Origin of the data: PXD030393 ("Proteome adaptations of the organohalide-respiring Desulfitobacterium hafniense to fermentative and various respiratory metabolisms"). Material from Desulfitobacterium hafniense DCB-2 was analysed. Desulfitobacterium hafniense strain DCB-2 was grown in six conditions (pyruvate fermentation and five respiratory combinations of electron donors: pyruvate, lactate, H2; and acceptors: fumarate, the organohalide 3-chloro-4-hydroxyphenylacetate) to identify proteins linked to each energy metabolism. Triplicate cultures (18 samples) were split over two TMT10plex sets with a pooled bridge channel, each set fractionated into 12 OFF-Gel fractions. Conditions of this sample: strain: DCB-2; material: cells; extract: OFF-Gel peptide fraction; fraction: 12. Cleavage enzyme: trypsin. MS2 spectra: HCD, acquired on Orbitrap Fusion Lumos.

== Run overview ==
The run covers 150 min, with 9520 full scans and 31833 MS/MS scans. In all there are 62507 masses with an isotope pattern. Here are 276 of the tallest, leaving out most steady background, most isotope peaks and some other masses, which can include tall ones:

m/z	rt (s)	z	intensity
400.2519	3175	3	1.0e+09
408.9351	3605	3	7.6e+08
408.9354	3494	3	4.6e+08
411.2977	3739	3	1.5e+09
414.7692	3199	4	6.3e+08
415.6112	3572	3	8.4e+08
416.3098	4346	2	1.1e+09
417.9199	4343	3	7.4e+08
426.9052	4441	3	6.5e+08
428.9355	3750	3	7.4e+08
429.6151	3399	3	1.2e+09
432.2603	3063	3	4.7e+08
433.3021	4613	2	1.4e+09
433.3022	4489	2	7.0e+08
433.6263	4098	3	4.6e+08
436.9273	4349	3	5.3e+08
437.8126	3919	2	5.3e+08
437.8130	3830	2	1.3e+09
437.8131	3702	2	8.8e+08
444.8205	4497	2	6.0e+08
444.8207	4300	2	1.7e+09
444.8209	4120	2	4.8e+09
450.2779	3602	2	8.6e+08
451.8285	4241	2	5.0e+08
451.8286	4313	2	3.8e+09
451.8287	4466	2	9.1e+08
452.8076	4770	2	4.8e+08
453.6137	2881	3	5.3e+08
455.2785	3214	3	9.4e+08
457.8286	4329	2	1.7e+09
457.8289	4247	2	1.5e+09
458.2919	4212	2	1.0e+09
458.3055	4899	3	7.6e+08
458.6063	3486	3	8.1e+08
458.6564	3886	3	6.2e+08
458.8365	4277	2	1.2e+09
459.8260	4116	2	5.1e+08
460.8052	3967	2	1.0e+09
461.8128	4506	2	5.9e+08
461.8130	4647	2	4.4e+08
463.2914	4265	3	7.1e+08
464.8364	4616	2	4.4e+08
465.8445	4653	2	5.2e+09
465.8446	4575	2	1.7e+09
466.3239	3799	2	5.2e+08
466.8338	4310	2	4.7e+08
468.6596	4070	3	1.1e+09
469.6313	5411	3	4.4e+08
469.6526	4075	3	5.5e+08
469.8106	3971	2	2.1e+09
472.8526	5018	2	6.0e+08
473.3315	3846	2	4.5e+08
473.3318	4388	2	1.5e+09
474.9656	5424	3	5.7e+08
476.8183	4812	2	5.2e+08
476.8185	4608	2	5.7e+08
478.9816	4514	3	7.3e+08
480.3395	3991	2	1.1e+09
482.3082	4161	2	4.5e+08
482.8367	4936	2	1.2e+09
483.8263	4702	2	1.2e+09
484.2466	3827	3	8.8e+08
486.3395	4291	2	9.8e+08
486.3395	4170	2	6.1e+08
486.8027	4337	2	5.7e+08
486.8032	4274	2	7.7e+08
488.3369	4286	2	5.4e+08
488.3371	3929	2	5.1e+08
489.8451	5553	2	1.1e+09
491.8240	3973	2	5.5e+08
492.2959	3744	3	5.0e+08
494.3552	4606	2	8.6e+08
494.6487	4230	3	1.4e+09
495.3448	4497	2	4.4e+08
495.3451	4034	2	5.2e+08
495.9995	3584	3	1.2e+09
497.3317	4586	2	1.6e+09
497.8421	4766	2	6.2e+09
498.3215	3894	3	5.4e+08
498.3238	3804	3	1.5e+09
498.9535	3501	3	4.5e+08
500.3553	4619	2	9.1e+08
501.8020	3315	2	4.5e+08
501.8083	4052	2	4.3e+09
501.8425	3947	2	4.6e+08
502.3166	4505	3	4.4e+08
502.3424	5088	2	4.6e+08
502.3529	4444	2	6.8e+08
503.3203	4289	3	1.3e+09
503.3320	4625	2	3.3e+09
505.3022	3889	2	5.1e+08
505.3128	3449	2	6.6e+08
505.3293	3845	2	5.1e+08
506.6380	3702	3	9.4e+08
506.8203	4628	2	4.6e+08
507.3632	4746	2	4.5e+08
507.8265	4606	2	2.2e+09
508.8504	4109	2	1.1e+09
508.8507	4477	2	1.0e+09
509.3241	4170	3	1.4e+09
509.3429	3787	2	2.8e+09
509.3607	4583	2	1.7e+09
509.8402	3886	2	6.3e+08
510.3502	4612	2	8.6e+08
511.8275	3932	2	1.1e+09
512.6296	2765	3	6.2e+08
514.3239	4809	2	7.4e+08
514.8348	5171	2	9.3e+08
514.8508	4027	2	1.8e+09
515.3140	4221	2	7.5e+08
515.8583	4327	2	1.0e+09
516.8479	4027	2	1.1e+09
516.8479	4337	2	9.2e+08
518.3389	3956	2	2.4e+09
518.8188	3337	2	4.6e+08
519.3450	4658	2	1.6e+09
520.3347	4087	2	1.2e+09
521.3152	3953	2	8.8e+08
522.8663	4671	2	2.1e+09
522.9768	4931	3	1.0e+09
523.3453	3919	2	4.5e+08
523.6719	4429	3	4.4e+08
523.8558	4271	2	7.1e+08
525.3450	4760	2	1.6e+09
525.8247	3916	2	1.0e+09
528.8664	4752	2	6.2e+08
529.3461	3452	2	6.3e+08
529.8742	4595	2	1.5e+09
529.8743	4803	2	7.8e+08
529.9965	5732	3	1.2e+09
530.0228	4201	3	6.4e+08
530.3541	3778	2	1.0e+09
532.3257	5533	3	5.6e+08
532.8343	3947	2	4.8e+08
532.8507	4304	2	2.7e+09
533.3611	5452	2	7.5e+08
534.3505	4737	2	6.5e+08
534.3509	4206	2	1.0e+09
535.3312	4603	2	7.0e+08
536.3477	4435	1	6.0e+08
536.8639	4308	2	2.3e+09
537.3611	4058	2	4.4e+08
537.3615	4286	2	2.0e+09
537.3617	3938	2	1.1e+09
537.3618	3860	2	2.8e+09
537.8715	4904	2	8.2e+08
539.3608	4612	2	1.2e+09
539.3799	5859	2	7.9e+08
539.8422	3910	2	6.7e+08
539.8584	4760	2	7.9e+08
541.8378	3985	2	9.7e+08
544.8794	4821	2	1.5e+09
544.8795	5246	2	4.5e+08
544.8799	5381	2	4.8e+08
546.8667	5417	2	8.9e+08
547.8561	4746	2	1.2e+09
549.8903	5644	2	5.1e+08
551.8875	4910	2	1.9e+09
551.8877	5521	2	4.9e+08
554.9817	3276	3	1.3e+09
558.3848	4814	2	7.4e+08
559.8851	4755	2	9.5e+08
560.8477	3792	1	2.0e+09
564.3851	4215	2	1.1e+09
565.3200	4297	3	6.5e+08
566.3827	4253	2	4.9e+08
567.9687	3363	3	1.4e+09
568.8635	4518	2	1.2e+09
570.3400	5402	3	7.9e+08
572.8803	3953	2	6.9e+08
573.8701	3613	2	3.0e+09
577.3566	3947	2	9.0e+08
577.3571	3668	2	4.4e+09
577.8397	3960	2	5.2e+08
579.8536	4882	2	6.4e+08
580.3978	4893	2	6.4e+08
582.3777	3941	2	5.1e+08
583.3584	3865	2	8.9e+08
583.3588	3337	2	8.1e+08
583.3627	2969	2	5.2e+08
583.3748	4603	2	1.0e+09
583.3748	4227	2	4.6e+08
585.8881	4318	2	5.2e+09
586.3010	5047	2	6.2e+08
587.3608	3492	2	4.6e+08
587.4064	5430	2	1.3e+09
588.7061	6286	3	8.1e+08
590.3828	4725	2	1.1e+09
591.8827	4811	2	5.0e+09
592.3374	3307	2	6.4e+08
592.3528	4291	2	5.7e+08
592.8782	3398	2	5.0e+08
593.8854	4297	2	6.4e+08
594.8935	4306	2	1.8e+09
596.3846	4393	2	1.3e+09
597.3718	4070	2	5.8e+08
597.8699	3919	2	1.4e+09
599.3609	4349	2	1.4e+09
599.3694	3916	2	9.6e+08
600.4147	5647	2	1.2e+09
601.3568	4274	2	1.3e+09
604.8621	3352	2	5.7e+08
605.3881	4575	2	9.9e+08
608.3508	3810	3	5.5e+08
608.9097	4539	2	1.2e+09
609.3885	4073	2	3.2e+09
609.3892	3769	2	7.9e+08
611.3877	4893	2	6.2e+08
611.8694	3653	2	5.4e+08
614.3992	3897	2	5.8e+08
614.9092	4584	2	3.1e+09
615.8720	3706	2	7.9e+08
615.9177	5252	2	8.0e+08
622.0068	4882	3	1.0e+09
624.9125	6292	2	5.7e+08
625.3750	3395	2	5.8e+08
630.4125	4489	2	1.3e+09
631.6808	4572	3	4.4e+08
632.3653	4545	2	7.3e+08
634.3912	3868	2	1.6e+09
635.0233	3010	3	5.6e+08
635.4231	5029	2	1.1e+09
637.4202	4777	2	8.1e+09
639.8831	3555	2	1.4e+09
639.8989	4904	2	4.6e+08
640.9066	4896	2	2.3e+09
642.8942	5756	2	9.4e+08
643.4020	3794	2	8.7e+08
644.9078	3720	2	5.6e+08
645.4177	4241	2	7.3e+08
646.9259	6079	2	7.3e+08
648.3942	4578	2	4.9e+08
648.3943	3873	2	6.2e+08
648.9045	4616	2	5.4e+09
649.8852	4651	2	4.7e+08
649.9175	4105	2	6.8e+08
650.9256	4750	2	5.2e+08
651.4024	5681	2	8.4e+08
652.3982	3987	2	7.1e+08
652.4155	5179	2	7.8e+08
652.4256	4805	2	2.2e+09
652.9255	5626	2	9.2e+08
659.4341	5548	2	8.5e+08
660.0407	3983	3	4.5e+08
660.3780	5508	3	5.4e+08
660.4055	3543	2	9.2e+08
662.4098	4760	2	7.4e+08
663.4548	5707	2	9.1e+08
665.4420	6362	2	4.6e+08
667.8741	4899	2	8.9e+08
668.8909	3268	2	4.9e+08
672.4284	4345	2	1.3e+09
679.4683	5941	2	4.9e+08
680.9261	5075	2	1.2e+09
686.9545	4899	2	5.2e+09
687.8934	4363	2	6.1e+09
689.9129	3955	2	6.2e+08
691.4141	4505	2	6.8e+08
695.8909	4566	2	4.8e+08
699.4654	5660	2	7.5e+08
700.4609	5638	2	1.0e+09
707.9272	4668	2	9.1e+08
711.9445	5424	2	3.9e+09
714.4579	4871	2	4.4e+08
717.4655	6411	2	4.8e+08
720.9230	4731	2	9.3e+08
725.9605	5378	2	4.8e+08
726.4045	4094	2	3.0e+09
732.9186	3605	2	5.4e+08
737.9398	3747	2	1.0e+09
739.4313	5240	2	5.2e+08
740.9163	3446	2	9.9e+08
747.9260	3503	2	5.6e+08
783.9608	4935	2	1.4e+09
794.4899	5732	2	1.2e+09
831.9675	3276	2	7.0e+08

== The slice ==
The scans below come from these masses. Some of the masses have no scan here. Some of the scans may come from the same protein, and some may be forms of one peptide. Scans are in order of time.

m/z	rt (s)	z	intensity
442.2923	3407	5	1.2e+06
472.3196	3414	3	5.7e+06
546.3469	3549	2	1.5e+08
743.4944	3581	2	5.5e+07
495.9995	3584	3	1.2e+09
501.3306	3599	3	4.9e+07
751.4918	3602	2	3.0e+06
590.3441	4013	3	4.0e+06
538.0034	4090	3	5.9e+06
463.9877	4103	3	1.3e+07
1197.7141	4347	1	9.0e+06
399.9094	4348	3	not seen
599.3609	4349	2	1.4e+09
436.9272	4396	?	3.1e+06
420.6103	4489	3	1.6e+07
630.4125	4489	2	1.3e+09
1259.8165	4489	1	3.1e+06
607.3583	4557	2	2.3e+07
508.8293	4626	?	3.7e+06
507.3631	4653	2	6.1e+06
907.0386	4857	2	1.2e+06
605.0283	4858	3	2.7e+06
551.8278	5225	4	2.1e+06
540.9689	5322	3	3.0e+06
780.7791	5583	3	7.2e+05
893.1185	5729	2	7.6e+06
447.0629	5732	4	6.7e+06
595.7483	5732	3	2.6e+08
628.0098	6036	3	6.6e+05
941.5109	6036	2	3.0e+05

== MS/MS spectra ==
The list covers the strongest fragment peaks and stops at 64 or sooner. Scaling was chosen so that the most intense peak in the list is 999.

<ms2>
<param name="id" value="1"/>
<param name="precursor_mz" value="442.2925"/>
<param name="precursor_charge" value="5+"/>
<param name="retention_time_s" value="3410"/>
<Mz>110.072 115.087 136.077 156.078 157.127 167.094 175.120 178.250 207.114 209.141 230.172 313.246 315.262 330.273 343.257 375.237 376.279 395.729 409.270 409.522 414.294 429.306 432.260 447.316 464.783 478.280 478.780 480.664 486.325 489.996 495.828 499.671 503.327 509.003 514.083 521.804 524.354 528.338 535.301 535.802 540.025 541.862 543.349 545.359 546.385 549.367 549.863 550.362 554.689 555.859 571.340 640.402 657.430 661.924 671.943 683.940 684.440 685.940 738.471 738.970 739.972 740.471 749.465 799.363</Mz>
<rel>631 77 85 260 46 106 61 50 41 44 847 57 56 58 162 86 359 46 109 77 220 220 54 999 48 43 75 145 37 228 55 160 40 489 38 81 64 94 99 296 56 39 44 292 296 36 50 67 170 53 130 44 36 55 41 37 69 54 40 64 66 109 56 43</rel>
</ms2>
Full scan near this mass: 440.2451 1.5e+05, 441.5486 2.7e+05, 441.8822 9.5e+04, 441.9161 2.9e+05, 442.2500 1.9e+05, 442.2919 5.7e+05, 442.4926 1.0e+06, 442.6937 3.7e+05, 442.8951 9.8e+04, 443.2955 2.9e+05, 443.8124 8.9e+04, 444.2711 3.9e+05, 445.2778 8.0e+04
Peak identities:
- immonium H, 110.072
- intact tag, 230.172
- a1, 315.262
- b1, 343.257
- y1, 376.279
- y7^3, 409.270
- b2, 414.294
- y2-H2O, 429.306
- y2, 447.316
- int(QK[+229.1629]), 486.325
- b7^3, 489.996
- b8^3, 509.003
- b3, 528.338
- int(ANK[+229.1629]), 543.349
- y3, 546.385
- y6^2, 549.367
- b9^3, 554.689
- b6^2, 555.859
- int(ANK[+229.1629]P), 640.402
- y8^2, 661.924
- y5, 740.471
Best match: [+229.1629]-LANK[+229.1629]PQK[+229.1629]GHVAK[+229.1629]
Probability: 99%
Source protein: Large ribosomal subunit protein uL3 (rplC, Q250N2)

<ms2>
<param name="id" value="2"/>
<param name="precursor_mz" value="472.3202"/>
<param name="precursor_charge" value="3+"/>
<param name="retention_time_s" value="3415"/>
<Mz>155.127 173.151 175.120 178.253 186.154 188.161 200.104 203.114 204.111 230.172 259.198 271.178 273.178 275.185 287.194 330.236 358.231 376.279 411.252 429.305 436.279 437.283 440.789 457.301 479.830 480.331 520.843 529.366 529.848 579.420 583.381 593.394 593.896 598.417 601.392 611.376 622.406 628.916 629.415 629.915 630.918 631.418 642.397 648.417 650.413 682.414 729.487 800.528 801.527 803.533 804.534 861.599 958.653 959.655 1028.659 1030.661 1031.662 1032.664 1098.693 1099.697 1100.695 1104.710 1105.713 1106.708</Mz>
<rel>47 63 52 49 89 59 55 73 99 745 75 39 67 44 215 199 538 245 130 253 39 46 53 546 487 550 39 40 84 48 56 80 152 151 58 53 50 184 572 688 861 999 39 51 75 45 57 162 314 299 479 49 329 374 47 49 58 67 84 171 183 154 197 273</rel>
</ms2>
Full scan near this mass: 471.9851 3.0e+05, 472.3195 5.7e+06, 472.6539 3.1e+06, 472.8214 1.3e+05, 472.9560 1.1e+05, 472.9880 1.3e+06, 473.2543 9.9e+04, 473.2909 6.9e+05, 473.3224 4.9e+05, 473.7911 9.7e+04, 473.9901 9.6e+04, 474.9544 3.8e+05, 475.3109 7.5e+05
Peak identities:
- intact tag, 230.172
- a1, 259.198
- b1, 287.194
- a2, 330.236
- b2, 358.231
- y1, 376.279
- a3, 429.305
- b3, 457.301
- y5^2, 479.830
- y5^2 13C, 480.331
- y6^2, 529.366
- a5, 583.381
- b5, 611.376
- b6, 682.414
- y4, 861.599
- y5, 958.653
- y5 13C, 959.655
Best match: [+229.1629]-GAVPGAK[+229.1629]K[+229.1629]
Probability: 99%
Source protein: Large ribosomal subunit protein uL3 (rplC, Q250N2)

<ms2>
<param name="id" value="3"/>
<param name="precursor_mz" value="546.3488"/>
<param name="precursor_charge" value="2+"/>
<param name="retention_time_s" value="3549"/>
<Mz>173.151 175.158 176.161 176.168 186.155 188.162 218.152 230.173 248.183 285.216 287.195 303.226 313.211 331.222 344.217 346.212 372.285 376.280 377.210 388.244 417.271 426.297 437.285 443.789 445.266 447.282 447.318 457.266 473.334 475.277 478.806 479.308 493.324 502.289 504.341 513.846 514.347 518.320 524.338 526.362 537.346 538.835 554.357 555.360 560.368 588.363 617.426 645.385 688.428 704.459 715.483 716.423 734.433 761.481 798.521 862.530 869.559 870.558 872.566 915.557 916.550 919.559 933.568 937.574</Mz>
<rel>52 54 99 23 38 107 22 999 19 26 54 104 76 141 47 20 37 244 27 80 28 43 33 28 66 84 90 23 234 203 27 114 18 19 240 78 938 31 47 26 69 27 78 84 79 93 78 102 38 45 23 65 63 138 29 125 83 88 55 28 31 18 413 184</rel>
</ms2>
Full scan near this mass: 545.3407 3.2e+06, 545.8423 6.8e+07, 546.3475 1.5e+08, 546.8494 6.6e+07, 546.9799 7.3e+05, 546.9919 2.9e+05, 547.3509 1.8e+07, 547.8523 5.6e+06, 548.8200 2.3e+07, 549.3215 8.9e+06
Peak identities:
- intact tag, 230.173
- a1, 303.226
- b1, 331.222
- y5-NH3^2, 344.217
- y1, 376.280
- b2, 388.244
- a3, 447.282
- y2, 447.318
- b3-H2O, 457.266
- b3, 475.277
- y3, 504.341
- precursor-H2O^2, 537.346
- a4, 560.368
- b4, 588.363
- y4, 617.426
- b5, 645.385
- a6, 688.428
- y5, 704.459
- b6, 716.423
- y6, 761.481
Best match: [+229.1629]-TGSLGAK[+229.1629]
Probability: 99%
Source protein: Large ribosomal subunit protein uL3 (rplC, Q250N2)

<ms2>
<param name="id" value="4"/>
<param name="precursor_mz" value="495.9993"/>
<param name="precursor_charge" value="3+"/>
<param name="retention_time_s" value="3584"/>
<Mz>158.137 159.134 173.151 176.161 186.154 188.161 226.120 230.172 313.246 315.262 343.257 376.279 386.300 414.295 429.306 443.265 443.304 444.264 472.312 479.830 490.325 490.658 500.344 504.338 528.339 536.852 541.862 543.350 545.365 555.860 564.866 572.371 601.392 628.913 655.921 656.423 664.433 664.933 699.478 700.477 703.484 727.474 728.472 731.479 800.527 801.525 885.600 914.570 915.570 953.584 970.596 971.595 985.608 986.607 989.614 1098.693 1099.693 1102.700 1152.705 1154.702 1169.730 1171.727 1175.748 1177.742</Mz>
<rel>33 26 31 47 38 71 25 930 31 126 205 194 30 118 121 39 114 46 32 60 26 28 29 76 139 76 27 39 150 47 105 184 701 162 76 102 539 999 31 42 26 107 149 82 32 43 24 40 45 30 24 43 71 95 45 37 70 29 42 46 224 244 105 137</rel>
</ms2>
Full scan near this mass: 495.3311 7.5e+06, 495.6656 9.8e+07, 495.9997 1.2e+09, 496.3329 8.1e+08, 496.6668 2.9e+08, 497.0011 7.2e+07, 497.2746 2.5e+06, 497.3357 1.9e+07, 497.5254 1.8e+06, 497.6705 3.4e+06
Compared with scan 1, this peptide measures about 721.45 Da lighter. Shared peaks include that scan's b1, b2, b3, b6^2 and y1.
Peak identities:
- intact tag, 230.172
- a1, 315.262
- b1, 343.257
- y1, 376.279
- a2, 386.300
- b2, 414.295
- b4^2, 443.304
- y4^2, 479.830
- precursor-NH3^3, 490.325
- precursor-NH3^3 13C, 490.658
- a3, 500.344
- y2, 504.338
- b3, 528.339
- y5^2, 536.852
- int(ANK[+229.1629]), 543.350
- b6^2, 555.860
- y6^2, 572.371
- y3, 601.392
- b4, 885.600
Best match: [+229.1629]-LANK[+229.1629]PQK[+229.1629]
Probability: 99%
Source protein: Large ribosomal subunit protein uL3 (rplC, Q250N2)

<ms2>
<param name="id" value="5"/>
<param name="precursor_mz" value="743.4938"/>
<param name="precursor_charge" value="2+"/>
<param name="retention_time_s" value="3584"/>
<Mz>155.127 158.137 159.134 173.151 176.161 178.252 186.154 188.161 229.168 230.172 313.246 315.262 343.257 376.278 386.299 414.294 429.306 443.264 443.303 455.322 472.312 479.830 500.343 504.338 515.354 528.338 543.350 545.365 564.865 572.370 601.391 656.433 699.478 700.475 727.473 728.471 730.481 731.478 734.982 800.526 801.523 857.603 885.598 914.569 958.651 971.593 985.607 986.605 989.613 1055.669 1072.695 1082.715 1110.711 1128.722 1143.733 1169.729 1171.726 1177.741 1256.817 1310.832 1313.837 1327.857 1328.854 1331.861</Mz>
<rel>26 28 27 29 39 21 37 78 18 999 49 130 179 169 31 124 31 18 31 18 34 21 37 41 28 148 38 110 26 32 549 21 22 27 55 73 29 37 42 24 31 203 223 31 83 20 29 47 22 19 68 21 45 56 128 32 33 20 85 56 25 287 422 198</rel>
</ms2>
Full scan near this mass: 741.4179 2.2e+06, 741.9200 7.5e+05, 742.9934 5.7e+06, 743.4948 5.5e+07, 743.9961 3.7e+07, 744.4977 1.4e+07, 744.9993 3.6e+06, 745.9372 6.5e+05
The same neutral mass as scan 4, in a different charge state and at about the same time. The peaks in common include that scan's b3, b4, b4^2, y1, y2, y3, y4^2 and y6^2.
Peak identities:
- intact tag, 230.172
- a1, 315.262
- b1, 343.257
- y1, 376.278
- a2, 386.299
- b2, 414.294
- b4^2, 443.303
- y4^2, 479.830
- a3, 500.343
- y2, 504.338
- b3, 528.338
- int(ANK[+229.1629]), 543.350
- y6^2, 572.370
- y3, 601.391
- precursor-NH3^2, 734.982
- a4, 857.603
- b4, 885.598
- y4, 958.651
- y5-NH3, 1055.669
- y5, 1072.695
- a6, 1082.715
- b6, 1110.711
- y6, 1143.733
Best match: [+229.1629]-LANK[+229.1629]PQK[+229.1629]
Probability: 99%
Source protein: Large ribosomal subunit protein uL3 (rplC, Q250N2)

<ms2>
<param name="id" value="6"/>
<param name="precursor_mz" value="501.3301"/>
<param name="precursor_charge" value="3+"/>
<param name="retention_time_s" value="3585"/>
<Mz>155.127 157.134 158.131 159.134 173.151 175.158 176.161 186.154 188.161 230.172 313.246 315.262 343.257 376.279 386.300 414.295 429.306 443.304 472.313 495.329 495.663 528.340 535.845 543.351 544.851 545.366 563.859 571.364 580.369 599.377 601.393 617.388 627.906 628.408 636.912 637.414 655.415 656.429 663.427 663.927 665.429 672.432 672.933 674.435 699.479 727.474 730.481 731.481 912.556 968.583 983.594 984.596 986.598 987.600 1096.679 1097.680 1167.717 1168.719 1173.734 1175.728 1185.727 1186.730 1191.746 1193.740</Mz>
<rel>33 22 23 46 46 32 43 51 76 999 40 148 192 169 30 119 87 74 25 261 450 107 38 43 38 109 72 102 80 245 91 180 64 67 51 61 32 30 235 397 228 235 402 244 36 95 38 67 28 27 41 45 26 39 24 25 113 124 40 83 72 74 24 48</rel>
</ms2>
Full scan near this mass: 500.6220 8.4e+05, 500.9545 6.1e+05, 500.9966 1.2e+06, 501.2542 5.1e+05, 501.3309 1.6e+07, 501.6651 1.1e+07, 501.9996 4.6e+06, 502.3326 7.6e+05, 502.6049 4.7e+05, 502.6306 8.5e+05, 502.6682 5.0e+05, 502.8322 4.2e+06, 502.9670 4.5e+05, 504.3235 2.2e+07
Relative to scan 4, the neutral mass is about 15.99 Da heavier. Recurring here: scan 4's b1, b2, b3, b4^2 and y1. Moved by the same mass, divided by the ion's charge: that scan's b6^2 to 563.859, y3 to 617.388, y5^2 to 544.851, y6^2 to 580.369.
Peak identities:
- intact tag, 230.172
- a1, 315.262
- b1, 343.257
- y1, 376.279
- a2, 386.300
- b2, 414.295
- b4^2, 443.304
- precursor-H2O^3, 495.329
- precursor-H2O^3 13C, 495.663
- b3, 528.340
- int(ANK[+229.1629]), 543.351
- y5^2, 544.851
- b6^2, 563.859
- y6^2, 580.369
- y3-H2O, 599.377
- y3, 617.388
Best match: [+229.1629]-LANK[+229.1629]P[+15.9949]QK[+229.1629]
Probability: 65%
Source protein: Large ribosomal subunit protein uL3 (rplC, Q250N2), if the peptide is right

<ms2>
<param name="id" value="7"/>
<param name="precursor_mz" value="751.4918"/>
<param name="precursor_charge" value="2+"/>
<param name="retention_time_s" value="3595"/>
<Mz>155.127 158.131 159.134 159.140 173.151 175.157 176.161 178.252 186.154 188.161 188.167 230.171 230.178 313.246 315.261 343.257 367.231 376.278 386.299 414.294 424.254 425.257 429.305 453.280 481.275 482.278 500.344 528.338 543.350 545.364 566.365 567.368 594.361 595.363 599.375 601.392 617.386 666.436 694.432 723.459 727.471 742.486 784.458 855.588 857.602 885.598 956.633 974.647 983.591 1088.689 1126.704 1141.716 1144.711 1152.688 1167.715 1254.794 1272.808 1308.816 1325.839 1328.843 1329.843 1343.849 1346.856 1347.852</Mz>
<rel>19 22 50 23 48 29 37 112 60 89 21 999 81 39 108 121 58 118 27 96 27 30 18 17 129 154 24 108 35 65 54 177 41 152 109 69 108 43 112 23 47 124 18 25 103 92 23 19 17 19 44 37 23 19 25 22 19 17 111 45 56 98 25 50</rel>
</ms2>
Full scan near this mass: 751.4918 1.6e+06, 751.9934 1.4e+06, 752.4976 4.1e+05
Against scan 4, this peptide measures about 15.99 Da heavier. Shared peaks include that scan's b1, b2, b3, b4 and y1. Shifted by that mass: scan 4's y3 to 617.386.
Peak identities:
- intact tag, 230.171
- a1, 315.261
- b1, 343.257
- y1, 376.278
- a2, 386.299
- b2, 414.294
- a3, 500.344
- b3, 528.338
- int(ANK[+229.1629]), 543.350
- y3-H2O, 599.375
- y3, 617.386
- precursor-H2O^2, 742.486
- a4, 857.602
- b4, 885.598
- y4-H2O, 956.633
- y4, 974.647
- y5, 1088.689
- b6, 1126.704
Best match: [+229.1629]-LANK[+229.1629]P[+15.9949]QK[+229.1629]
Probability: 70%
Source protein: Large ribosomal subunit protein uL3 (rplC, Q250N2), if the peptide is right

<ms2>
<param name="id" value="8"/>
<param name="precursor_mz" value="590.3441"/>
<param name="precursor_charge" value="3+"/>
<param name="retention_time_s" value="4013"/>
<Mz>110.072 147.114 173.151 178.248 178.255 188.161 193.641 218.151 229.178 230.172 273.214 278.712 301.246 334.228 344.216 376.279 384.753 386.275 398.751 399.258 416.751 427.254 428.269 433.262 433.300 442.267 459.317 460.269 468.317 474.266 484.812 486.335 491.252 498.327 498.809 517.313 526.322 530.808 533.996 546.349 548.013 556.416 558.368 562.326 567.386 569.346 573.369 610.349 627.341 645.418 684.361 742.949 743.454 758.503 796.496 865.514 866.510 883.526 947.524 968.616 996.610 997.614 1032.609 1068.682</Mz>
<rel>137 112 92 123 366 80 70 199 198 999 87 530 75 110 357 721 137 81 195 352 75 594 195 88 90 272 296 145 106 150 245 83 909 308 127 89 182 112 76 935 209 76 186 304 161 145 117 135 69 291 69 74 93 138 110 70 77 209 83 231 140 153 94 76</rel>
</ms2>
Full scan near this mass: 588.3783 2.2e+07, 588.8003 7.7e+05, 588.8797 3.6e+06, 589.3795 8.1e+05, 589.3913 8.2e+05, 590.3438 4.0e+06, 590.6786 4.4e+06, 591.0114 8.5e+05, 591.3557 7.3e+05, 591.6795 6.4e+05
Peak identities:
- b1^2, 193.641
- intact tag, 230.172
- y1, 376.279
- b1, 386.275
- y2-CH4SO, 459.317
- b2-NH3, 468.317
- b6^2, 474.266
- b7^2, 530.808
- y3-CH4SO, 546.349
- a3, 556.416
- b3-NH3, 567.386
- y3, 610.349
- y4-CH4SO, 645.418
- y5-CH4SO, 758.503
- b5-CH4SO, 796.496
- b6-CH4SO, 883.526
- b6, 947.524
- b7-CH4SO, 996.610
- b7-CH4SO 13C, 997.614
Best match: [+229.1629]-RVVM[+15.9949]ESLVSM[+15.9949]K[+229.1629]
Probability: 90%
Source protein: Delta-aminolevulinic acid dehydratase (Dhaf_3351, B8G2L9)

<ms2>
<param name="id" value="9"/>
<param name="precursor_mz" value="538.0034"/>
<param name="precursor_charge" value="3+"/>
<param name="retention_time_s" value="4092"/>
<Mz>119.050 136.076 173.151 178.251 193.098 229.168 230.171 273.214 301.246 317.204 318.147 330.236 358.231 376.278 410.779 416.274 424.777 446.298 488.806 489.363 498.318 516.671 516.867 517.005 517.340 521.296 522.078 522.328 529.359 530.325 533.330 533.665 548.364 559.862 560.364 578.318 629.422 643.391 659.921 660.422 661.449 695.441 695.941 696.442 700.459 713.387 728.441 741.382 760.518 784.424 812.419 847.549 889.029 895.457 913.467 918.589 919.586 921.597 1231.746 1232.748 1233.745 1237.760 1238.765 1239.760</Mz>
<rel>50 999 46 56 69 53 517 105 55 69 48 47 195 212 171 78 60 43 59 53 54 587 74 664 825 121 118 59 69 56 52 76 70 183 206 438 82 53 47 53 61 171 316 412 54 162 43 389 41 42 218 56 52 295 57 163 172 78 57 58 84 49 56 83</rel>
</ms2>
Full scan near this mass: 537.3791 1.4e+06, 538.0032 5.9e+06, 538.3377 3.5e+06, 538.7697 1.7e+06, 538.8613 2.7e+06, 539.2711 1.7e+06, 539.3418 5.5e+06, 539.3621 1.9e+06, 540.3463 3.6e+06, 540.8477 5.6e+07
Peak identities:
- intact tag, 230.171
- y1, 376.278
- b4^2, 424.777
- b6^2, 488.806
- y2, 489.363
- precursor-CH4SO^3, 516.671
- precursor-CH4SO^3 13C, 517.005
- precursor-CH4SO^3 13C2, 517.340
- y4-CH4SO, 629.422
- y5-CH4SO, 700.459
- b5, 919.586
Best match: [+229.1629]-GK[+229.1629]GFAGM[+15.9949]IK[+229.1629]
Probability: 90%
Source protein: Large ribosomal subunit protein uL3 (rplC, Q250N2)

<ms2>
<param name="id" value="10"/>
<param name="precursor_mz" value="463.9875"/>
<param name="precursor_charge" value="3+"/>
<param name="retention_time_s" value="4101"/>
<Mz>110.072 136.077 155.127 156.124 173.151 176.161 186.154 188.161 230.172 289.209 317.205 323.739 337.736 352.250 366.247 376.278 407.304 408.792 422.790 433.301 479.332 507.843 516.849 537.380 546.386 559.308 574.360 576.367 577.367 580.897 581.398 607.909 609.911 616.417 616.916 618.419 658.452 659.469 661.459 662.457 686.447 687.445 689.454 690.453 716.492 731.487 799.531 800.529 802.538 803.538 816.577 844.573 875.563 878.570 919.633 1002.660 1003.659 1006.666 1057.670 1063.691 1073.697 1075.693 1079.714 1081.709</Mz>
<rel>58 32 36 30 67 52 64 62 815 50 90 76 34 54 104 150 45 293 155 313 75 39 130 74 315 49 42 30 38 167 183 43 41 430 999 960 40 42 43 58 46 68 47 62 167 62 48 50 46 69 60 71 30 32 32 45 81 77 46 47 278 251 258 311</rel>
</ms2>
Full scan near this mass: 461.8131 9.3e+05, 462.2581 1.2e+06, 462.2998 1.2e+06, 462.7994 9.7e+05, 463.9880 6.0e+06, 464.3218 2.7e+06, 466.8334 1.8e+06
Peak identities:
- intact tag, 230.172
- a1, 289.209
- b1, 317.205
- b2^2, 337.736
- b3^2, 366.247
- y1, 376.278
- b4^2, 422.790
- y2, 433.301
- b5^2, 479.332
- b6^2, 507.843
- y6^2, 537.380
- y3, 546.386
- y4, 659.469
- y5, 716.492
- b3, 731.487
- a4, 816.577
- b4, 844.573
Best match: [+229.1629]-SK[+229.1629]GILGK[+229.1629]
Probability: 99%
Source protein: Large ribosomal subunit protein uL3 (rplC, Q250N2)

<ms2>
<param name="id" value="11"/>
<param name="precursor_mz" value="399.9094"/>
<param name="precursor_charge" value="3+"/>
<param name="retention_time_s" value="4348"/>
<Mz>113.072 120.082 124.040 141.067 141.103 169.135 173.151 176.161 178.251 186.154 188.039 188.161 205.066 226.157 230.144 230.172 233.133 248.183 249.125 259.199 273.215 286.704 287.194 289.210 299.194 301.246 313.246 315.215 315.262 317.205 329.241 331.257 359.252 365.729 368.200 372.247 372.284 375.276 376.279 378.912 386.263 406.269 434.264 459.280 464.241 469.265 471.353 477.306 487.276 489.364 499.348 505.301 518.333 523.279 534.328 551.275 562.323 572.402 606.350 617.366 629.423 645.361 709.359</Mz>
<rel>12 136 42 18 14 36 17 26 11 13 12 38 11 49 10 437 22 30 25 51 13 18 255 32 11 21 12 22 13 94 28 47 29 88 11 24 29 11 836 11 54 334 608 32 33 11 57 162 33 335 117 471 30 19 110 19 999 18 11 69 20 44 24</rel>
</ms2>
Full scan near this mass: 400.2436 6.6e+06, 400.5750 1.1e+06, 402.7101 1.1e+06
Against scan 9, this peptide measures about 414.28 Da lighter. The peaks in common include that scan's y1 and y2. Shifted by that mass: that scan's b5 to 505.301 (b3 here).
Peak identities:
- immonium F, 120.082
- int(GM[+15.9949]), 205.066
- intact tag, 230.172
- a1, 259.199
- b1, 287.194
- y1-NH3, 359.252
- y1, 376.279
- a2, 406.269
- b2, 434.264
- y2-H2O, 471.353
- a3, 477.306
- y2, 489.364
- b3, 505.301
- a4, 534.328
- b4, 562.323
- y3-CH4SO, 572.402
- y4-CH4SO, 629.423
- b5-CH4SO, 645.361
- b5, 709.359
Best match: [+229.1629]-GFAGM[+15.9949]IK[+229.1629]
Probability: 99%
Source protein: Large ribosomal subunit protein uL3 (rplC, Q250N2)

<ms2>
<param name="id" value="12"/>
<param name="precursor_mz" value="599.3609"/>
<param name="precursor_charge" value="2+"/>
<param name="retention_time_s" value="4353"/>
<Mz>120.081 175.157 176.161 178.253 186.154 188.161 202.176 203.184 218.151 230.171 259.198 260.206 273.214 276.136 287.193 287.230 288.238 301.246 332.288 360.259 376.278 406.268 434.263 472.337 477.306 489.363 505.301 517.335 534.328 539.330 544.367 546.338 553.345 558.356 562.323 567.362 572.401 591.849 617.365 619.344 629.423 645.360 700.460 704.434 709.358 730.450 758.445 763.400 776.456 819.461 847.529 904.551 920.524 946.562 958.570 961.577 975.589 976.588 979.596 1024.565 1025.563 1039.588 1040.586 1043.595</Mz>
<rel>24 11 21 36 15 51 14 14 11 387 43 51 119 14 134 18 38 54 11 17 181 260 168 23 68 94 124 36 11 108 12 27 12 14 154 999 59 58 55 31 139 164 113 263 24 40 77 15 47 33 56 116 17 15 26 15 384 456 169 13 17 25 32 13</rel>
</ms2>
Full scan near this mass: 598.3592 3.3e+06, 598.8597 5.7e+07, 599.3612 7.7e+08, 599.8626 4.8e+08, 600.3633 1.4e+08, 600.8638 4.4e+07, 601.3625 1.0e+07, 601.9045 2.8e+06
The same neutral mass as scan 11, in a different charge state and at about the same time. Recurring here: that scan's b1, b2, b3, b4, b5, y1 and y2.
Peak identities:
- immonium F, 120.081
- intact tag, 230.171
- a1, 259.198
- int(FAG), 276.136
- b1, 287.193
- y1, 376.278
- a2, 406.268
- b2, 434.263
- y2-NH3, 472.337
- a3, 477.306
- y2, 489.363
- b3, 505.301
- a4, 534.328
- b4, 562.323
- precursor-CH4SO^2, 567.362
- y3-CH4SO, 572.401
- y4-CH4SO, 629.423
- b5-CH4SO, 645.360
- y5-CH4SO, 700.460
- b5, 709.358
- b6-CH4SO, 758.445
- y6-CH4SO, 847.529
Best match: [+229.1629]-GFAGM[+15.9949]IK[+229.1629]
Probability: 99%
Source protein: Large ribosomal subunit protein uL3 (rplC, Q250N2)

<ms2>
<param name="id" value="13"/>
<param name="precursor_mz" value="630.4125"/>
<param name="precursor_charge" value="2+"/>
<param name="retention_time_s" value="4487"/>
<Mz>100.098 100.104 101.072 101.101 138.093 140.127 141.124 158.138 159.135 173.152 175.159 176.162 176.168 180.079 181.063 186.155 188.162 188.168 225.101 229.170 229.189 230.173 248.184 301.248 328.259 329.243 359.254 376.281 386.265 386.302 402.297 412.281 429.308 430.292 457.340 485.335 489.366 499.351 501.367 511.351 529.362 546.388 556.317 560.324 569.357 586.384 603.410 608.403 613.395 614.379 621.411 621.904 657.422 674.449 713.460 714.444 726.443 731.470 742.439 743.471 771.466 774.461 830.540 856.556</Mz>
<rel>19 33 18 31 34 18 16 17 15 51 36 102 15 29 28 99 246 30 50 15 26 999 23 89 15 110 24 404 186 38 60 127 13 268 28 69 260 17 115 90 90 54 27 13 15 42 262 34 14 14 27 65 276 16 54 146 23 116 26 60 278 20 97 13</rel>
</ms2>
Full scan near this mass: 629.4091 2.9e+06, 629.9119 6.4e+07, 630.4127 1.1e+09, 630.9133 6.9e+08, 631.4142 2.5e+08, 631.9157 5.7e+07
Peak identities:
- immonium Q, 101.072
- intact tag, 230.173
- a1, 301.248
- b1, 329.243
- y1-NH3, 359.254
- y1, 376.281
- a2, 402.297
- b2-H2O, 412.281
- b2, 430.292
- y2, 489.366
- a3, 501.367
- b3-H2O, 511.351
- b3, 529.362
- y3-NH3, 586.384
- y3, 603.410
- precursor-H2O^2, 621.411
- precursor-NH3^2, 621.904
- b4, 657.422
- y4-H2O, 713.460
- y4-NH3, 714.444
- y4, 731.470
- a5, 743.471
- b5, 771.466
- y5, 830.540
Best match: [+229.1629]-VTVQNLK[+229.1629]
Probability: 90%
Source protein: Large ribosomal subunit protein uL3 (rplC, Q250N2)

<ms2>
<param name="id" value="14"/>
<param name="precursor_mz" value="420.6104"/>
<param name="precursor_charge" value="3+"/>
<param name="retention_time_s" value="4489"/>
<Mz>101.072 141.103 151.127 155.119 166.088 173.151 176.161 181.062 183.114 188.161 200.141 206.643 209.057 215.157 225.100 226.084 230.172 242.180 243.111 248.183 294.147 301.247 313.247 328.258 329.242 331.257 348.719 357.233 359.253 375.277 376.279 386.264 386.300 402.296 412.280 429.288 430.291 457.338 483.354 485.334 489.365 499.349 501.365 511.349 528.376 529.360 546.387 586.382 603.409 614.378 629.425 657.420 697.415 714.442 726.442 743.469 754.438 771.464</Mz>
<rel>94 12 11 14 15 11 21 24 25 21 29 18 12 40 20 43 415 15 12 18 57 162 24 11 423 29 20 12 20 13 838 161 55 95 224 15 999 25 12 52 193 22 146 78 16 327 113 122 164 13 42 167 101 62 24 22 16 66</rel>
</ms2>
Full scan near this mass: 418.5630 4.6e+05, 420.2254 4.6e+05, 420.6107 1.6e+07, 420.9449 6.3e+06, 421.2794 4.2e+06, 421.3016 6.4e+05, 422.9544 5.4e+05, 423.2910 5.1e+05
Same neutral mass as scan 13, at another charge and at about the same time. Recurring here: scan 13's b1, b2, b3, b4, b5, y1, y2 and y3.
Peak identities:
- immonium Q, 101.072
- intact tag, 230.172
- int(QN), 243.111
- a1, 301.247
- b1, 329.242
- y1-NH3, 359.253
- y1, 376.279
- a2, 402.296
- b2-H2O, 412.280
- b2, 430.291
- y2, 489.365
- a3, 501.365
- b3-H2O, 511.349
- b3, 529.360
- y3-NH3, 586.382
- y3, 603.409
- a4, 629.425
- b4, 657.420
- y4-NH3, 714.442
- a5, 743.469
- b5-NH3, 754.438
- b5, 771.464
Best match: [+229.1629]-VTVQNLK[+229.1629]
Probability: 99%
Source protein: Large ribosomal subunit protein uL3 (rplC, Q250N2)

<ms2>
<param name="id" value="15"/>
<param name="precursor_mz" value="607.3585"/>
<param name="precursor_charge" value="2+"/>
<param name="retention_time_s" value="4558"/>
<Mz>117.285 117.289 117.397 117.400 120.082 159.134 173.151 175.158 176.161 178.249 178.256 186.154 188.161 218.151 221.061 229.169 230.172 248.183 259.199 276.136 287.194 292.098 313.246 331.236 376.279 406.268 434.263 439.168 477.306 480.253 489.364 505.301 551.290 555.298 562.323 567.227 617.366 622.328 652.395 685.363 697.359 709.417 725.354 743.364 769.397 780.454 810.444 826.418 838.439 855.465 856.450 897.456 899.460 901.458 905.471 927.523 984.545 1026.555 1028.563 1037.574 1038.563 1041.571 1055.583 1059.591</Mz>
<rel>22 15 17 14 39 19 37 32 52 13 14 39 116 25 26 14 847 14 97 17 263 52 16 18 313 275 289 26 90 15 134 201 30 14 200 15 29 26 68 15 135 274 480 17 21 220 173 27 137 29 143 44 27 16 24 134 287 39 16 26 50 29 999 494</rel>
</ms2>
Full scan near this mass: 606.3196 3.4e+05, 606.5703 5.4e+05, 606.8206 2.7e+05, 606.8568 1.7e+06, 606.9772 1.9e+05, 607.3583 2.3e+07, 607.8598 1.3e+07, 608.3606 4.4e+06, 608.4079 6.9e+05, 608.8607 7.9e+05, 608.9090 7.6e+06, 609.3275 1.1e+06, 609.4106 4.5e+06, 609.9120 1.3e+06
Compared with scan 12, this peptide measures about 16.00 Da heavier. Recurring here: that scan's b1, b2, b3, b4, y1 and y2. Moved by the same mass: that scan's b5 to 725.354.
Peak identities:
- immonium F, 120.082
- int(GM[+31.9898]), 221.061
- intact tag, 230.172
- a1, 259.199
- int(FAG), 276.136
- b1, 287.194
- int(AGM[+31.9898]), 292.098
- y1, 376.279
- a2, 406.268
- b2, 434.263
- int(FAGM[+31.9898]), 439.168
- a3, 477.306
- y2, 489.364
- b3, 505.301
- b4, 562.323
- y3, 652.395
- a5, 697.359
- y4, 709.417
- b5, 725.354
- y5, 780.454
- a6, 810.444
- b6, 838.439
- y6, 927.523
Best match: [+229.1629]-GFAGM[+31.9898]IK[+229.1629]
Probability: 90%
Source protein: Large ribosomal subunit protein uL3 (rplC, Q250N2)

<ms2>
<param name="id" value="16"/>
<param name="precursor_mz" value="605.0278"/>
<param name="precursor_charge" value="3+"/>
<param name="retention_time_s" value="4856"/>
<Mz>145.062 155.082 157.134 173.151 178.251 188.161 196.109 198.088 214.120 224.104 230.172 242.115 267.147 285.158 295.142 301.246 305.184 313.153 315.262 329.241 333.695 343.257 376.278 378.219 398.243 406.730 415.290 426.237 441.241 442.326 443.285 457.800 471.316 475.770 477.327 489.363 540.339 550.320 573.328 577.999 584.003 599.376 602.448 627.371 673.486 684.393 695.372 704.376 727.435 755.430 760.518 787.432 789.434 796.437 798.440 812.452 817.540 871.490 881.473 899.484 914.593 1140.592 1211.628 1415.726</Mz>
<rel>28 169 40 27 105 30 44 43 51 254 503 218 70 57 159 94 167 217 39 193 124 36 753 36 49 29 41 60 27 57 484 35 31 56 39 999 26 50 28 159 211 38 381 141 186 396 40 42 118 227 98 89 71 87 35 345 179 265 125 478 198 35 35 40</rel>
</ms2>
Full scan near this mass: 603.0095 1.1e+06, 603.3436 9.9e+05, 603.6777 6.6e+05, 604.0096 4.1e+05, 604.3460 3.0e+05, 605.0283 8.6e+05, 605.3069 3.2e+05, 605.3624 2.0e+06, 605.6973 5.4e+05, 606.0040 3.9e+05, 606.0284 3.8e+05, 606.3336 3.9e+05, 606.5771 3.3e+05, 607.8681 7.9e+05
Peak identities:
- int(SG), 145.062
- int(PG), 155.082
- int(PSG-H2O), 224.104
- intact tag, 230.172
- int(PSG), 242.115
- a1, 301.246
- int(PSGA), 313.153
- b1, 329.241
- y1, 376.278
- a2, 415.290
- int(PGSAI), 426.237
- b2, 443.285
- y7^2, 457.800
- y2, 489.363
- b3, 540.339
- a4, 599.376
- y3, 602.448
- b4, 627.371
- y4, 673.486
- b5, 684.393
- a6, 727.435
- b6, 755.430
- y5, 760.518
- b7, 812.452
- y6, 817.540
- a8, 871.490
- b8-H2O, 881.473
- b8, 899.484
- y7, 914.593
- b11, 1140.592
- b12, 1211.628
Best match: [+229.1629]-VNPSGAGSPGSAILK[+229.1629]
Probability: 99%
Source protein: Uncharacterized protein (Dhaf_1570, B8FP95)

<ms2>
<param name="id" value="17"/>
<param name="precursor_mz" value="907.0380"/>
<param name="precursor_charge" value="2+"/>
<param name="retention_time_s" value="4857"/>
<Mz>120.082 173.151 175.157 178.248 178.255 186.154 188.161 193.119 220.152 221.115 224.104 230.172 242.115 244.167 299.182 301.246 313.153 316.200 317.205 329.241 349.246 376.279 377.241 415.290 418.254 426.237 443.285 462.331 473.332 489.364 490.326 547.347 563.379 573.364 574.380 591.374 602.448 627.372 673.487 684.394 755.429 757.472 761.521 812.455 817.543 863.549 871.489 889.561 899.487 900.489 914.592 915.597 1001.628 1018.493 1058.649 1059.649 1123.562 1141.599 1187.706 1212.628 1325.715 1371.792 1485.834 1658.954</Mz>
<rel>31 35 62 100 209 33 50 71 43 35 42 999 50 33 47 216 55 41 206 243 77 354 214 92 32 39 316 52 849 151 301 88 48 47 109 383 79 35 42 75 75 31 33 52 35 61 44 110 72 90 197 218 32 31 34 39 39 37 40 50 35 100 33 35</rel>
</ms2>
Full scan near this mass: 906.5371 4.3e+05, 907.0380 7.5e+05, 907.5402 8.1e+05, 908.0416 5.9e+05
The same neutral mass as scan 16, in a different charge state and at about the same time. Recurring here: that scan's b7, b8, y1, y2, y3, y4, y6 and y7.
Peak identities:
- int(PSG-H2O), 224.104
- intact tag, 230.172
- int(PSG), 242.115
- a1, 301.246
- int(PSGA), 313.153
- b1, 329.241
- y1, 376.279
- a2, 415.290
- int(PGSAI), 426.237
- b2, 443.285
- y2, 489.364
- y3, 602.448
- b4, 627.372
- y4, 673.487
- b5, 684.394
- b6, 755.429
- b7, 812.455
- y6, 817.543
- a8, 871.489
- b8, 899.487
- y7, 914.592
- y7 13C, 915.597
- y8, 1001.628
- y9, 1058.649
- y9 13C, 1059.649
- b11-NH3, 1123.562
Best match: [+229.1629]-VNPSGAGSPGSAILK[+229.1629]
Probability: 99%
Source protein: Uncharacterized protein (Dhaf_1570, B8FP95)

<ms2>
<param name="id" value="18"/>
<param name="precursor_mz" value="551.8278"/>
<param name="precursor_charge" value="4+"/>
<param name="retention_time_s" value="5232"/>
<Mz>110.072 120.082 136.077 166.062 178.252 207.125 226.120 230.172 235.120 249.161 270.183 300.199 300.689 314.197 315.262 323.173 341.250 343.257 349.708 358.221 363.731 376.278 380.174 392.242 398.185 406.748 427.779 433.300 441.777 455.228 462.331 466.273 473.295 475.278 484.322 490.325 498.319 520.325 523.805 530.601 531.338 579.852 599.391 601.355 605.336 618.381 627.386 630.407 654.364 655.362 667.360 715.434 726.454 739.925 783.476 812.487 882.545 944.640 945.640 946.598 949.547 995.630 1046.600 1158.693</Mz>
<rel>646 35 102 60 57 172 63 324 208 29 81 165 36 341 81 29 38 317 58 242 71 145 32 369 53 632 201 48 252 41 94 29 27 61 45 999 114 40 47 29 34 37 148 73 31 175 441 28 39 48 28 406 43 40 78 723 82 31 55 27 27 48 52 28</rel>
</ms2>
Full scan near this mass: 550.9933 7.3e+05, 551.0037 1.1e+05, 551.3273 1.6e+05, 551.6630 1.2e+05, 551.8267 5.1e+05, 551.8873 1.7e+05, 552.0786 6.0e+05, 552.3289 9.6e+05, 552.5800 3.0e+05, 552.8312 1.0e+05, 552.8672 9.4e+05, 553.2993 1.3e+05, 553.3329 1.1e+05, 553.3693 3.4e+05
Peak identities:
- immonium H, 110.072
- immonium F, 120.082
- immonium Y, 136.077
- int(PH-CO), 207.125
- int(PQ), 226.120
- intact tag, 230.172
- int(PH), 235.120
- int(GVI), 270.183
- b3^2, 314.197
- a1, 315.262
- int(PPQ), 323.173
- b1, 343.257
- y4-NH3^2, 349.708
- y4^2, 358.221
- b4^2, 363.731
- y1, 376.278
- b5^2, 392.242
- int(YPH), 398.185
- y5^2, 406.748
- b6^2, 441.777
- a2, 462.331
- y2-NH3, 473.295
- y6^2, 475.278
- b2, 490.325
- b7^2, 498.319
- y7^2, 523.805
- b8^2, 579.852
- a3, 599.391
- y3-NH3, 601.355
- y8^2, 605.336
- y3, 618.381
- b3, 627.386
- y4, 715.434
- b4, 726.454
- y11^2, 739.925
- b5, 783.476
- y5, 812.487
- b6, 882.545
- y6, 949.547
- b7, 995.630
- y7, 1046.600
- b8, 1158.693
Best match: [+229.1629]-LFHVGVIYPHPPQNK[+229.1629]
Probability: 99%
Source protein: RNA binding S1 domain protein (Dhaf_1388, B8G2C6)

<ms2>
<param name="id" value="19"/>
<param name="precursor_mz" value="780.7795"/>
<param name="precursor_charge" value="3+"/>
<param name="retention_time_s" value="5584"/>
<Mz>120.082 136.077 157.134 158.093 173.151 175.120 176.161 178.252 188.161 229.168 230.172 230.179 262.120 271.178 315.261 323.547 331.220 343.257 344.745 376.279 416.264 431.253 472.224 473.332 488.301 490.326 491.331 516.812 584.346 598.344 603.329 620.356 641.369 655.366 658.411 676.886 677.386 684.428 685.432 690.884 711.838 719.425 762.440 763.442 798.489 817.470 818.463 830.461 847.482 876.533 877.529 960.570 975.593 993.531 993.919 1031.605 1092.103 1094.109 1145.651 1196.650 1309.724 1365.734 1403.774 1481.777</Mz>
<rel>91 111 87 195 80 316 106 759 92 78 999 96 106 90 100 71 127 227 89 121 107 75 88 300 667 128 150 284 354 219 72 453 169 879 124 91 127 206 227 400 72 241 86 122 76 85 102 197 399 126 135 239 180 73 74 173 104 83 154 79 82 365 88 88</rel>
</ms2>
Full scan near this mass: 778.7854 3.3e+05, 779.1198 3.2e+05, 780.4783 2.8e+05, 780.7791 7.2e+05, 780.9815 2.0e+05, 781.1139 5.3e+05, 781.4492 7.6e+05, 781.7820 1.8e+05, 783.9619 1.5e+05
Peak identities:
- immonium F, 120.082
- immonium Y, 136.077
- y1-NH3, 158.093
- y1, 175.120
- intact tag, 230.172
- int(GFG), 262.120
- y2-NH3, 271.178
- b1, 331.220
- b2^2, 344.745
- y4, 416.264
- b5^2, 488.301
- b6^2, 516.812
- b7^2, 598.344
- y6-NH3, 603.329
- y6, 620.356
- b8^2, 655.366
- b9^2, 690.884
- y7, 719.425
- y8-NH3, 830.461
- y8, 847.482
- y9, 960.570
- b5, 975.593
- y10, 1031.605
- y11, 1145.651
- b8, 1309.724
- y13, 1365.734
Best match: [+229.1629]-TK[+229.1629]ATDGYNAIQVGFGALR
Probability: 99%
Source protein: Large ribosomal subunit protein uL3 (rplC, Q250N2)

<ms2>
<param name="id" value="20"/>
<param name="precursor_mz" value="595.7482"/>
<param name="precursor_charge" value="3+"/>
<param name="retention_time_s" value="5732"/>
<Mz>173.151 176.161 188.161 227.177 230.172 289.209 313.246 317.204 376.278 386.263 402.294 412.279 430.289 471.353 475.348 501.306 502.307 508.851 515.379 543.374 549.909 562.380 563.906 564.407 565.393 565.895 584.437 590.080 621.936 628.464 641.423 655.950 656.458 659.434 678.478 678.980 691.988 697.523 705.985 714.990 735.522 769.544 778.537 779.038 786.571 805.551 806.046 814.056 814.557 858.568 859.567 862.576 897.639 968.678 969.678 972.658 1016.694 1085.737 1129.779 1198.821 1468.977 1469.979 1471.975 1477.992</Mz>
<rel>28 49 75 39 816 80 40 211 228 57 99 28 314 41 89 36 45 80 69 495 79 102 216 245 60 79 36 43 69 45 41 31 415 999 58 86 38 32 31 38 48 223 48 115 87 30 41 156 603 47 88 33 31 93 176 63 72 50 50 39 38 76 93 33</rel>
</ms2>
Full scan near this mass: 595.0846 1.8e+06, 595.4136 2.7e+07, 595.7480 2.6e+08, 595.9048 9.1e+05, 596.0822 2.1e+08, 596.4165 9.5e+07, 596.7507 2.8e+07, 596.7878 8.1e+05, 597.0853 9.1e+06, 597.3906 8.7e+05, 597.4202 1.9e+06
Peak identities:
- int(LL), 227.177
- intact tag, 230.172
- a1, 289.209
- b1, 317.204
- y1, 376.278
- a2, 402.294
- b2-H2O, 412.279
- b2, 430.289
- int(LK[+229.1629]), 471.353
- y2, 475.348
- y5^2, 508.851
- a3, 515.379
- b3, 543.374
- y3, 562.380
- b6^2, 563.906
- b6^2 13C, 564.407
- y6^2, 565.393
- y6^2 13C, 565.895
- int(ILK[+229.1629]), 584.437
- y7^2, 621.936
- a4, 628.464
- y4-H2O, 641.423
- b8^2, 655.950
- b4, 656.458
- y4, 659.434
- y8^2, 678.478
- y8^2 13C, 678.980
- int(LILK[+229.1629]), 697.523
- b5, 769.544
- y5, 1016.694
- y6, 1129.779
Best match: [+229.1629]-SLLILK[+229.1629]PSVK[+229.1629]
Probability: 99%
Source protein: Large ribosomal subunit protein uL3 (rplC, Q250N2)

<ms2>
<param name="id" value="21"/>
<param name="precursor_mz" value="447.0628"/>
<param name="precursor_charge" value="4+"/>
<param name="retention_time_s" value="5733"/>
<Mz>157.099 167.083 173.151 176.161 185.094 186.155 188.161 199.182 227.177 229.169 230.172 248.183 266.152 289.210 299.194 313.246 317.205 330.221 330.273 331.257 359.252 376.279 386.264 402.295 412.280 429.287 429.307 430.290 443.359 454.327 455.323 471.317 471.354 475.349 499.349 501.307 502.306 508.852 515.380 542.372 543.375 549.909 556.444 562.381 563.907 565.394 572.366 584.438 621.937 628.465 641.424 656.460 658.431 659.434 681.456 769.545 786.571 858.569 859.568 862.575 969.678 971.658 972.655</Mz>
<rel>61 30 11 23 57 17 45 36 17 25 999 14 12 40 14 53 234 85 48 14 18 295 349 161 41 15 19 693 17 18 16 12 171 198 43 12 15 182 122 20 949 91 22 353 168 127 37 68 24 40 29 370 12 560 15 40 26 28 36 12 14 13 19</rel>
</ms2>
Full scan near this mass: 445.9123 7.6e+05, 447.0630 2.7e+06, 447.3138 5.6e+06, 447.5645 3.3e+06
Same neutral mass as scan 20, at another charge and at about the same time. Shared peaks include that scan's b6^2, y1, y2, y3, y4, y5^2, y6^2 and y7^2.
Peak identities:
- int(PS-CO), 157.099
- int(PS-H2O), 167.083
- int(PS), 185.094
- int(LL-CO), 199.182
- int(LL), 227.177
- intact tag, 230.172
- a1, 289.210
- b1, 317.205
- y4^2, 330.221
- y1-NH3, 359.252
- y1, 376.279
- a2, 402.295
- b2-H2O, 412.280
- b2, 430.290
- int(LK[+229.1629]-CO), 443.359
- int(K[+229.1629]P), 455.323
- int(LK[+229.1629]), 471.354
- y2, 475.349
- y5^2, 508.852
- a3, 515.380
- b3, 543.375
- y3, 562.381
- b6^2, 563.907
- y6^2, 565.394
- int(ILK[+229.1629]), 584.438
- y7^2, 621.937
- a4, 628.465
- y4-H2O, 641.424
- b4, 656.460
- y4, 659.434
- b5, 769.545
Best match: [+229.1629]-SLLILK[+229.1629]PSVK[+229.1629]
Probability: 99%
Source protein: Large ribosomal subunit protein uL3 (rplC, Q250N2)

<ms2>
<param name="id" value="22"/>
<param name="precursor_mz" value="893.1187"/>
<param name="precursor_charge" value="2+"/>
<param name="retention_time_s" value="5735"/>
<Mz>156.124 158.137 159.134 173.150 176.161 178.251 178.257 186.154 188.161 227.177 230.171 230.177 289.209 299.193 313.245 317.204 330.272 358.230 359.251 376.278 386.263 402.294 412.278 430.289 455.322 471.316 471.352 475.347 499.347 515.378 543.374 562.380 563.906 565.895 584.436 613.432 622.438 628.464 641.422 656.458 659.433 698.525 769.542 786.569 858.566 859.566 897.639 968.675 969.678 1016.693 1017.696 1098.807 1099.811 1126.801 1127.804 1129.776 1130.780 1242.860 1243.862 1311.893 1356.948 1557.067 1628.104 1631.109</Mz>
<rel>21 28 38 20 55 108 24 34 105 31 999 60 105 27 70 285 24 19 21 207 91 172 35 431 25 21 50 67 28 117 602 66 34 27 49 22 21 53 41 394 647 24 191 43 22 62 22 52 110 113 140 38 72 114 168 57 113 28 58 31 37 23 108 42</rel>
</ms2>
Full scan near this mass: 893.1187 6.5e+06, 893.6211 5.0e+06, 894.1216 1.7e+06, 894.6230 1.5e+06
The same neutral mass as scan 20, at another charge and at about the same time. Shared peaks include that scan's b5, b6^2, y1, y2, y3, y4, y5 and y6.
Peak identities:
- int(LL), 227.177
- intact tag, 230.171
- a1, 289.209
- b1, 317.204
- y1-NH3, 359.251
- y1, 376.278
- a2, 402.294
- b2-H2O, 412.278
- b2, 430.289
- int(K[+229.1629]P), 455.322
- int(LK[+229.1629]), 471.352
- y2, 475.347
- a3, 515.378
- b3, 543.374
- y3, 562.380
- b6^2, 563.906
- int(ILK[+229.1629]), 584.436
- a4, 628.464
- y4-H2O, 641.422
- b4, 656.458
- y4, 659.433
- b5, 769.542
- y5, 1016.693
- y5 13C, 1017.696
- a6, 1098.807
- b6, 1126.801
- y6, 1129.776
- y7, 1242.860
Best match: [+229.1629]-SLLILK[+229.1629]PSVK[+229.1629]
Probability: 99%
Source protein: Large ribosomal subunit protein uL3 (rplC, Q250N2)

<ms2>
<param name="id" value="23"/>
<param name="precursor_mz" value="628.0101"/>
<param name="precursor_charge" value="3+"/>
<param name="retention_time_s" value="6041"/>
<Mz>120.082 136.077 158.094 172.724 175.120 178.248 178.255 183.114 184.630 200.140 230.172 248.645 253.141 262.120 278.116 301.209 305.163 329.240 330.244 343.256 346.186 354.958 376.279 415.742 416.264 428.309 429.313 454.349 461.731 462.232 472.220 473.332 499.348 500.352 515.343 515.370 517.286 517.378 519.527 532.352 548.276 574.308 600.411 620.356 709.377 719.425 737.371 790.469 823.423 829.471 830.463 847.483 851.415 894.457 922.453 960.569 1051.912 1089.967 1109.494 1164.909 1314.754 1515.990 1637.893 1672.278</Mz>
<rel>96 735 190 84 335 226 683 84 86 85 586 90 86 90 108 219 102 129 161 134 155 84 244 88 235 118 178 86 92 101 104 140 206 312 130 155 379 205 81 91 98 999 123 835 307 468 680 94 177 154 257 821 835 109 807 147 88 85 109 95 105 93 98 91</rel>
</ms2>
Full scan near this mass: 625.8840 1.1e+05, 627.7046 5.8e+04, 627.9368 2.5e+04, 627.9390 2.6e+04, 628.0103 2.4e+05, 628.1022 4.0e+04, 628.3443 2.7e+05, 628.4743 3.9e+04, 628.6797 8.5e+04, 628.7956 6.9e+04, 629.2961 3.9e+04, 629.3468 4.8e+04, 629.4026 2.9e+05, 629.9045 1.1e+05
Against scan 19, this peptide measures about 458.31 Da lighter. Shared peaks include that scan's y1, y4, y6, y7, y8 and y9. Moved by the same mass: that scan's b5 to 517.286 (b3 here), b8 to 851.415 (b6 here).
Peak identities:
- immonium F, 120.082
- immonium Y, 136.077
- y1-NH3, 158.094
- y1, 175.120
- intact tag, 230.172
- int(GFG), 262.120
- int(YN), 278.116
- b1, 301.209
- y4, 416.264
- b3, 517.286
- b4, 574.308
- y6, 620.356
- a5, 709.377
- y7, 719.425
- b5, 737.371
- a6, 823.423
- y8-NH3, 830.463
- y8, 847.483
- b6, 851.415
- a7, 894.457
- b7, 922.453
- y9, 960.569
Best match: [+229.1629]-ATDGYNAIQVGFGALR
Probability: 99%
Source protein: Large ribosomal subunit protein uL3 (rplC, Q250N2)

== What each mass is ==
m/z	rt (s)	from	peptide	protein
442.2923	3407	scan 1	[+229.1629]-LANK[+229.1629]PQK[+229.1629]GHVAK[+229.1629]	rplC
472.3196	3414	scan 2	[+229.1629]-GAVPGAK[+229.1629]K[+229.1629]	rplC
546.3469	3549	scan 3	[+229.1629]-TGSLGAK[+229.1629]	rplC
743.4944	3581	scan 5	[+229.1629]-LANK[+229.1629]PQK[+229.1629]	rplC
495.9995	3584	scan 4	[+229.1629]-LANK[+229.1629]PQK[+229.1629]	rplC
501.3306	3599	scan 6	[+229.1629]-LANK[+229.1629]P[+15.9949]QK[+229.1629] (uncertain)	rplC, if the peptide is right
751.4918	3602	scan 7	[+229.1629]-LANK[+229.1629]P[+15.9949]QK[+229.1629] (uncertain)	rplC, if the peptide is right
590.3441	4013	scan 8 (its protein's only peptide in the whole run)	[+229.1629]-RVVM[+15.9949]ESLVSM[+15.9949]K[+229.1629]	Delta-aminolevulinic acid dehydratase (B8G2L9) (rests on one peptide)
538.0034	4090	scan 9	[+229.1629]-GK[+229.1629]GFAGM[+15.9949]IK[+229.1629]	rplC
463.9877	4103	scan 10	[+229.1629]-SK[+229.1629]GILGK[+229.1629]	rplC
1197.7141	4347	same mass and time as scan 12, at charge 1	[+229.1629]-GFAGM[+15.9949]IK[+229.1629]	rplC
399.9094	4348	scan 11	[+229.1629]-GFAGM[+15.9949]IK[+229.1629]	rplC
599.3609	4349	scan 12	[+229.1629]-GFAGM[+15.9949]IK[+229.1629]	rplC
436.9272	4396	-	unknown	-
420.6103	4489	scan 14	[+229.1629]-VTVQNLK[+229.1629]	rplC
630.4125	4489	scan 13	[+229.1629]-VTVQNLK[+229.1629]	rplC
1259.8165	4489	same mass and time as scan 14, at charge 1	[+229.1629]-VTVQNLK[+229.1629]	rplC
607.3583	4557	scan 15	[+229.1629]-GFAGM[+31.9898]IK[+229.1629]	rplC
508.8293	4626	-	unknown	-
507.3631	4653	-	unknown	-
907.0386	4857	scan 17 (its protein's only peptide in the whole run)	[+229.1629]-VNPSGAGSPGSAILK[+229.1629]	Uncharacterized protein (B8FP95) (rests on one peptide)
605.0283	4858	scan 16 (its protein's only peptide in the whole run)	[+229.1629]-VNPSGAGSPGSAILK[+229.1629]	Uncharacterized protein (B8FP95) (rests on one peptide)
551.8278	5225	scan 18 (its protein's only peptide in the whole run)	[+229.1629]-LFHVGVIYPHPPQNK[+229.1629]	RNA binding S1 domain protein (B8G2C6) (rests on one peptide)
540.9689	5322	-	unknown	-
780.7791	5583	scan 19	[+229.1629]-TK[+229.1629]ATDGYNAIQVGFGALR	rplC
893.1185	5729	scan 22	[+229.1629]-SLLILK[+229.1629]PSVK[+229.1629]	rplC
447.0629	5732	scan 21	[+229.1629]-SLLILK[+229.1629]PSVK[+229.1629]	rplC
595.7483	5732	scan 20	[+229.1629]-SLLILK[+229.1629]PSVK[+229.1629]	rplC
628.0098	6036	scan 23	[+229.1629]-ATDGYNAIQVGFGALR	rplC
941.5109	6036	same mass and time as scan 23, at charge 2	[+229.1629]-ATDGYNAIQVGFGALR	rplC

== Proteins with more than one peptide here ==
- Scans 1, 2, 3, 4, 5, 9, 10, 11, 12, 13, 14, 15, 19, 20, 21, 22 and 23: 11 peptides of Large ribosomal subunit protein uL3 (rplC, Q250N2). These scans cover residues 5-11, 43-60, 63-74, 119-127, 146-152, 172-178 and 193-210 of its 212 residues. Scans 6 and 7 may belong here too.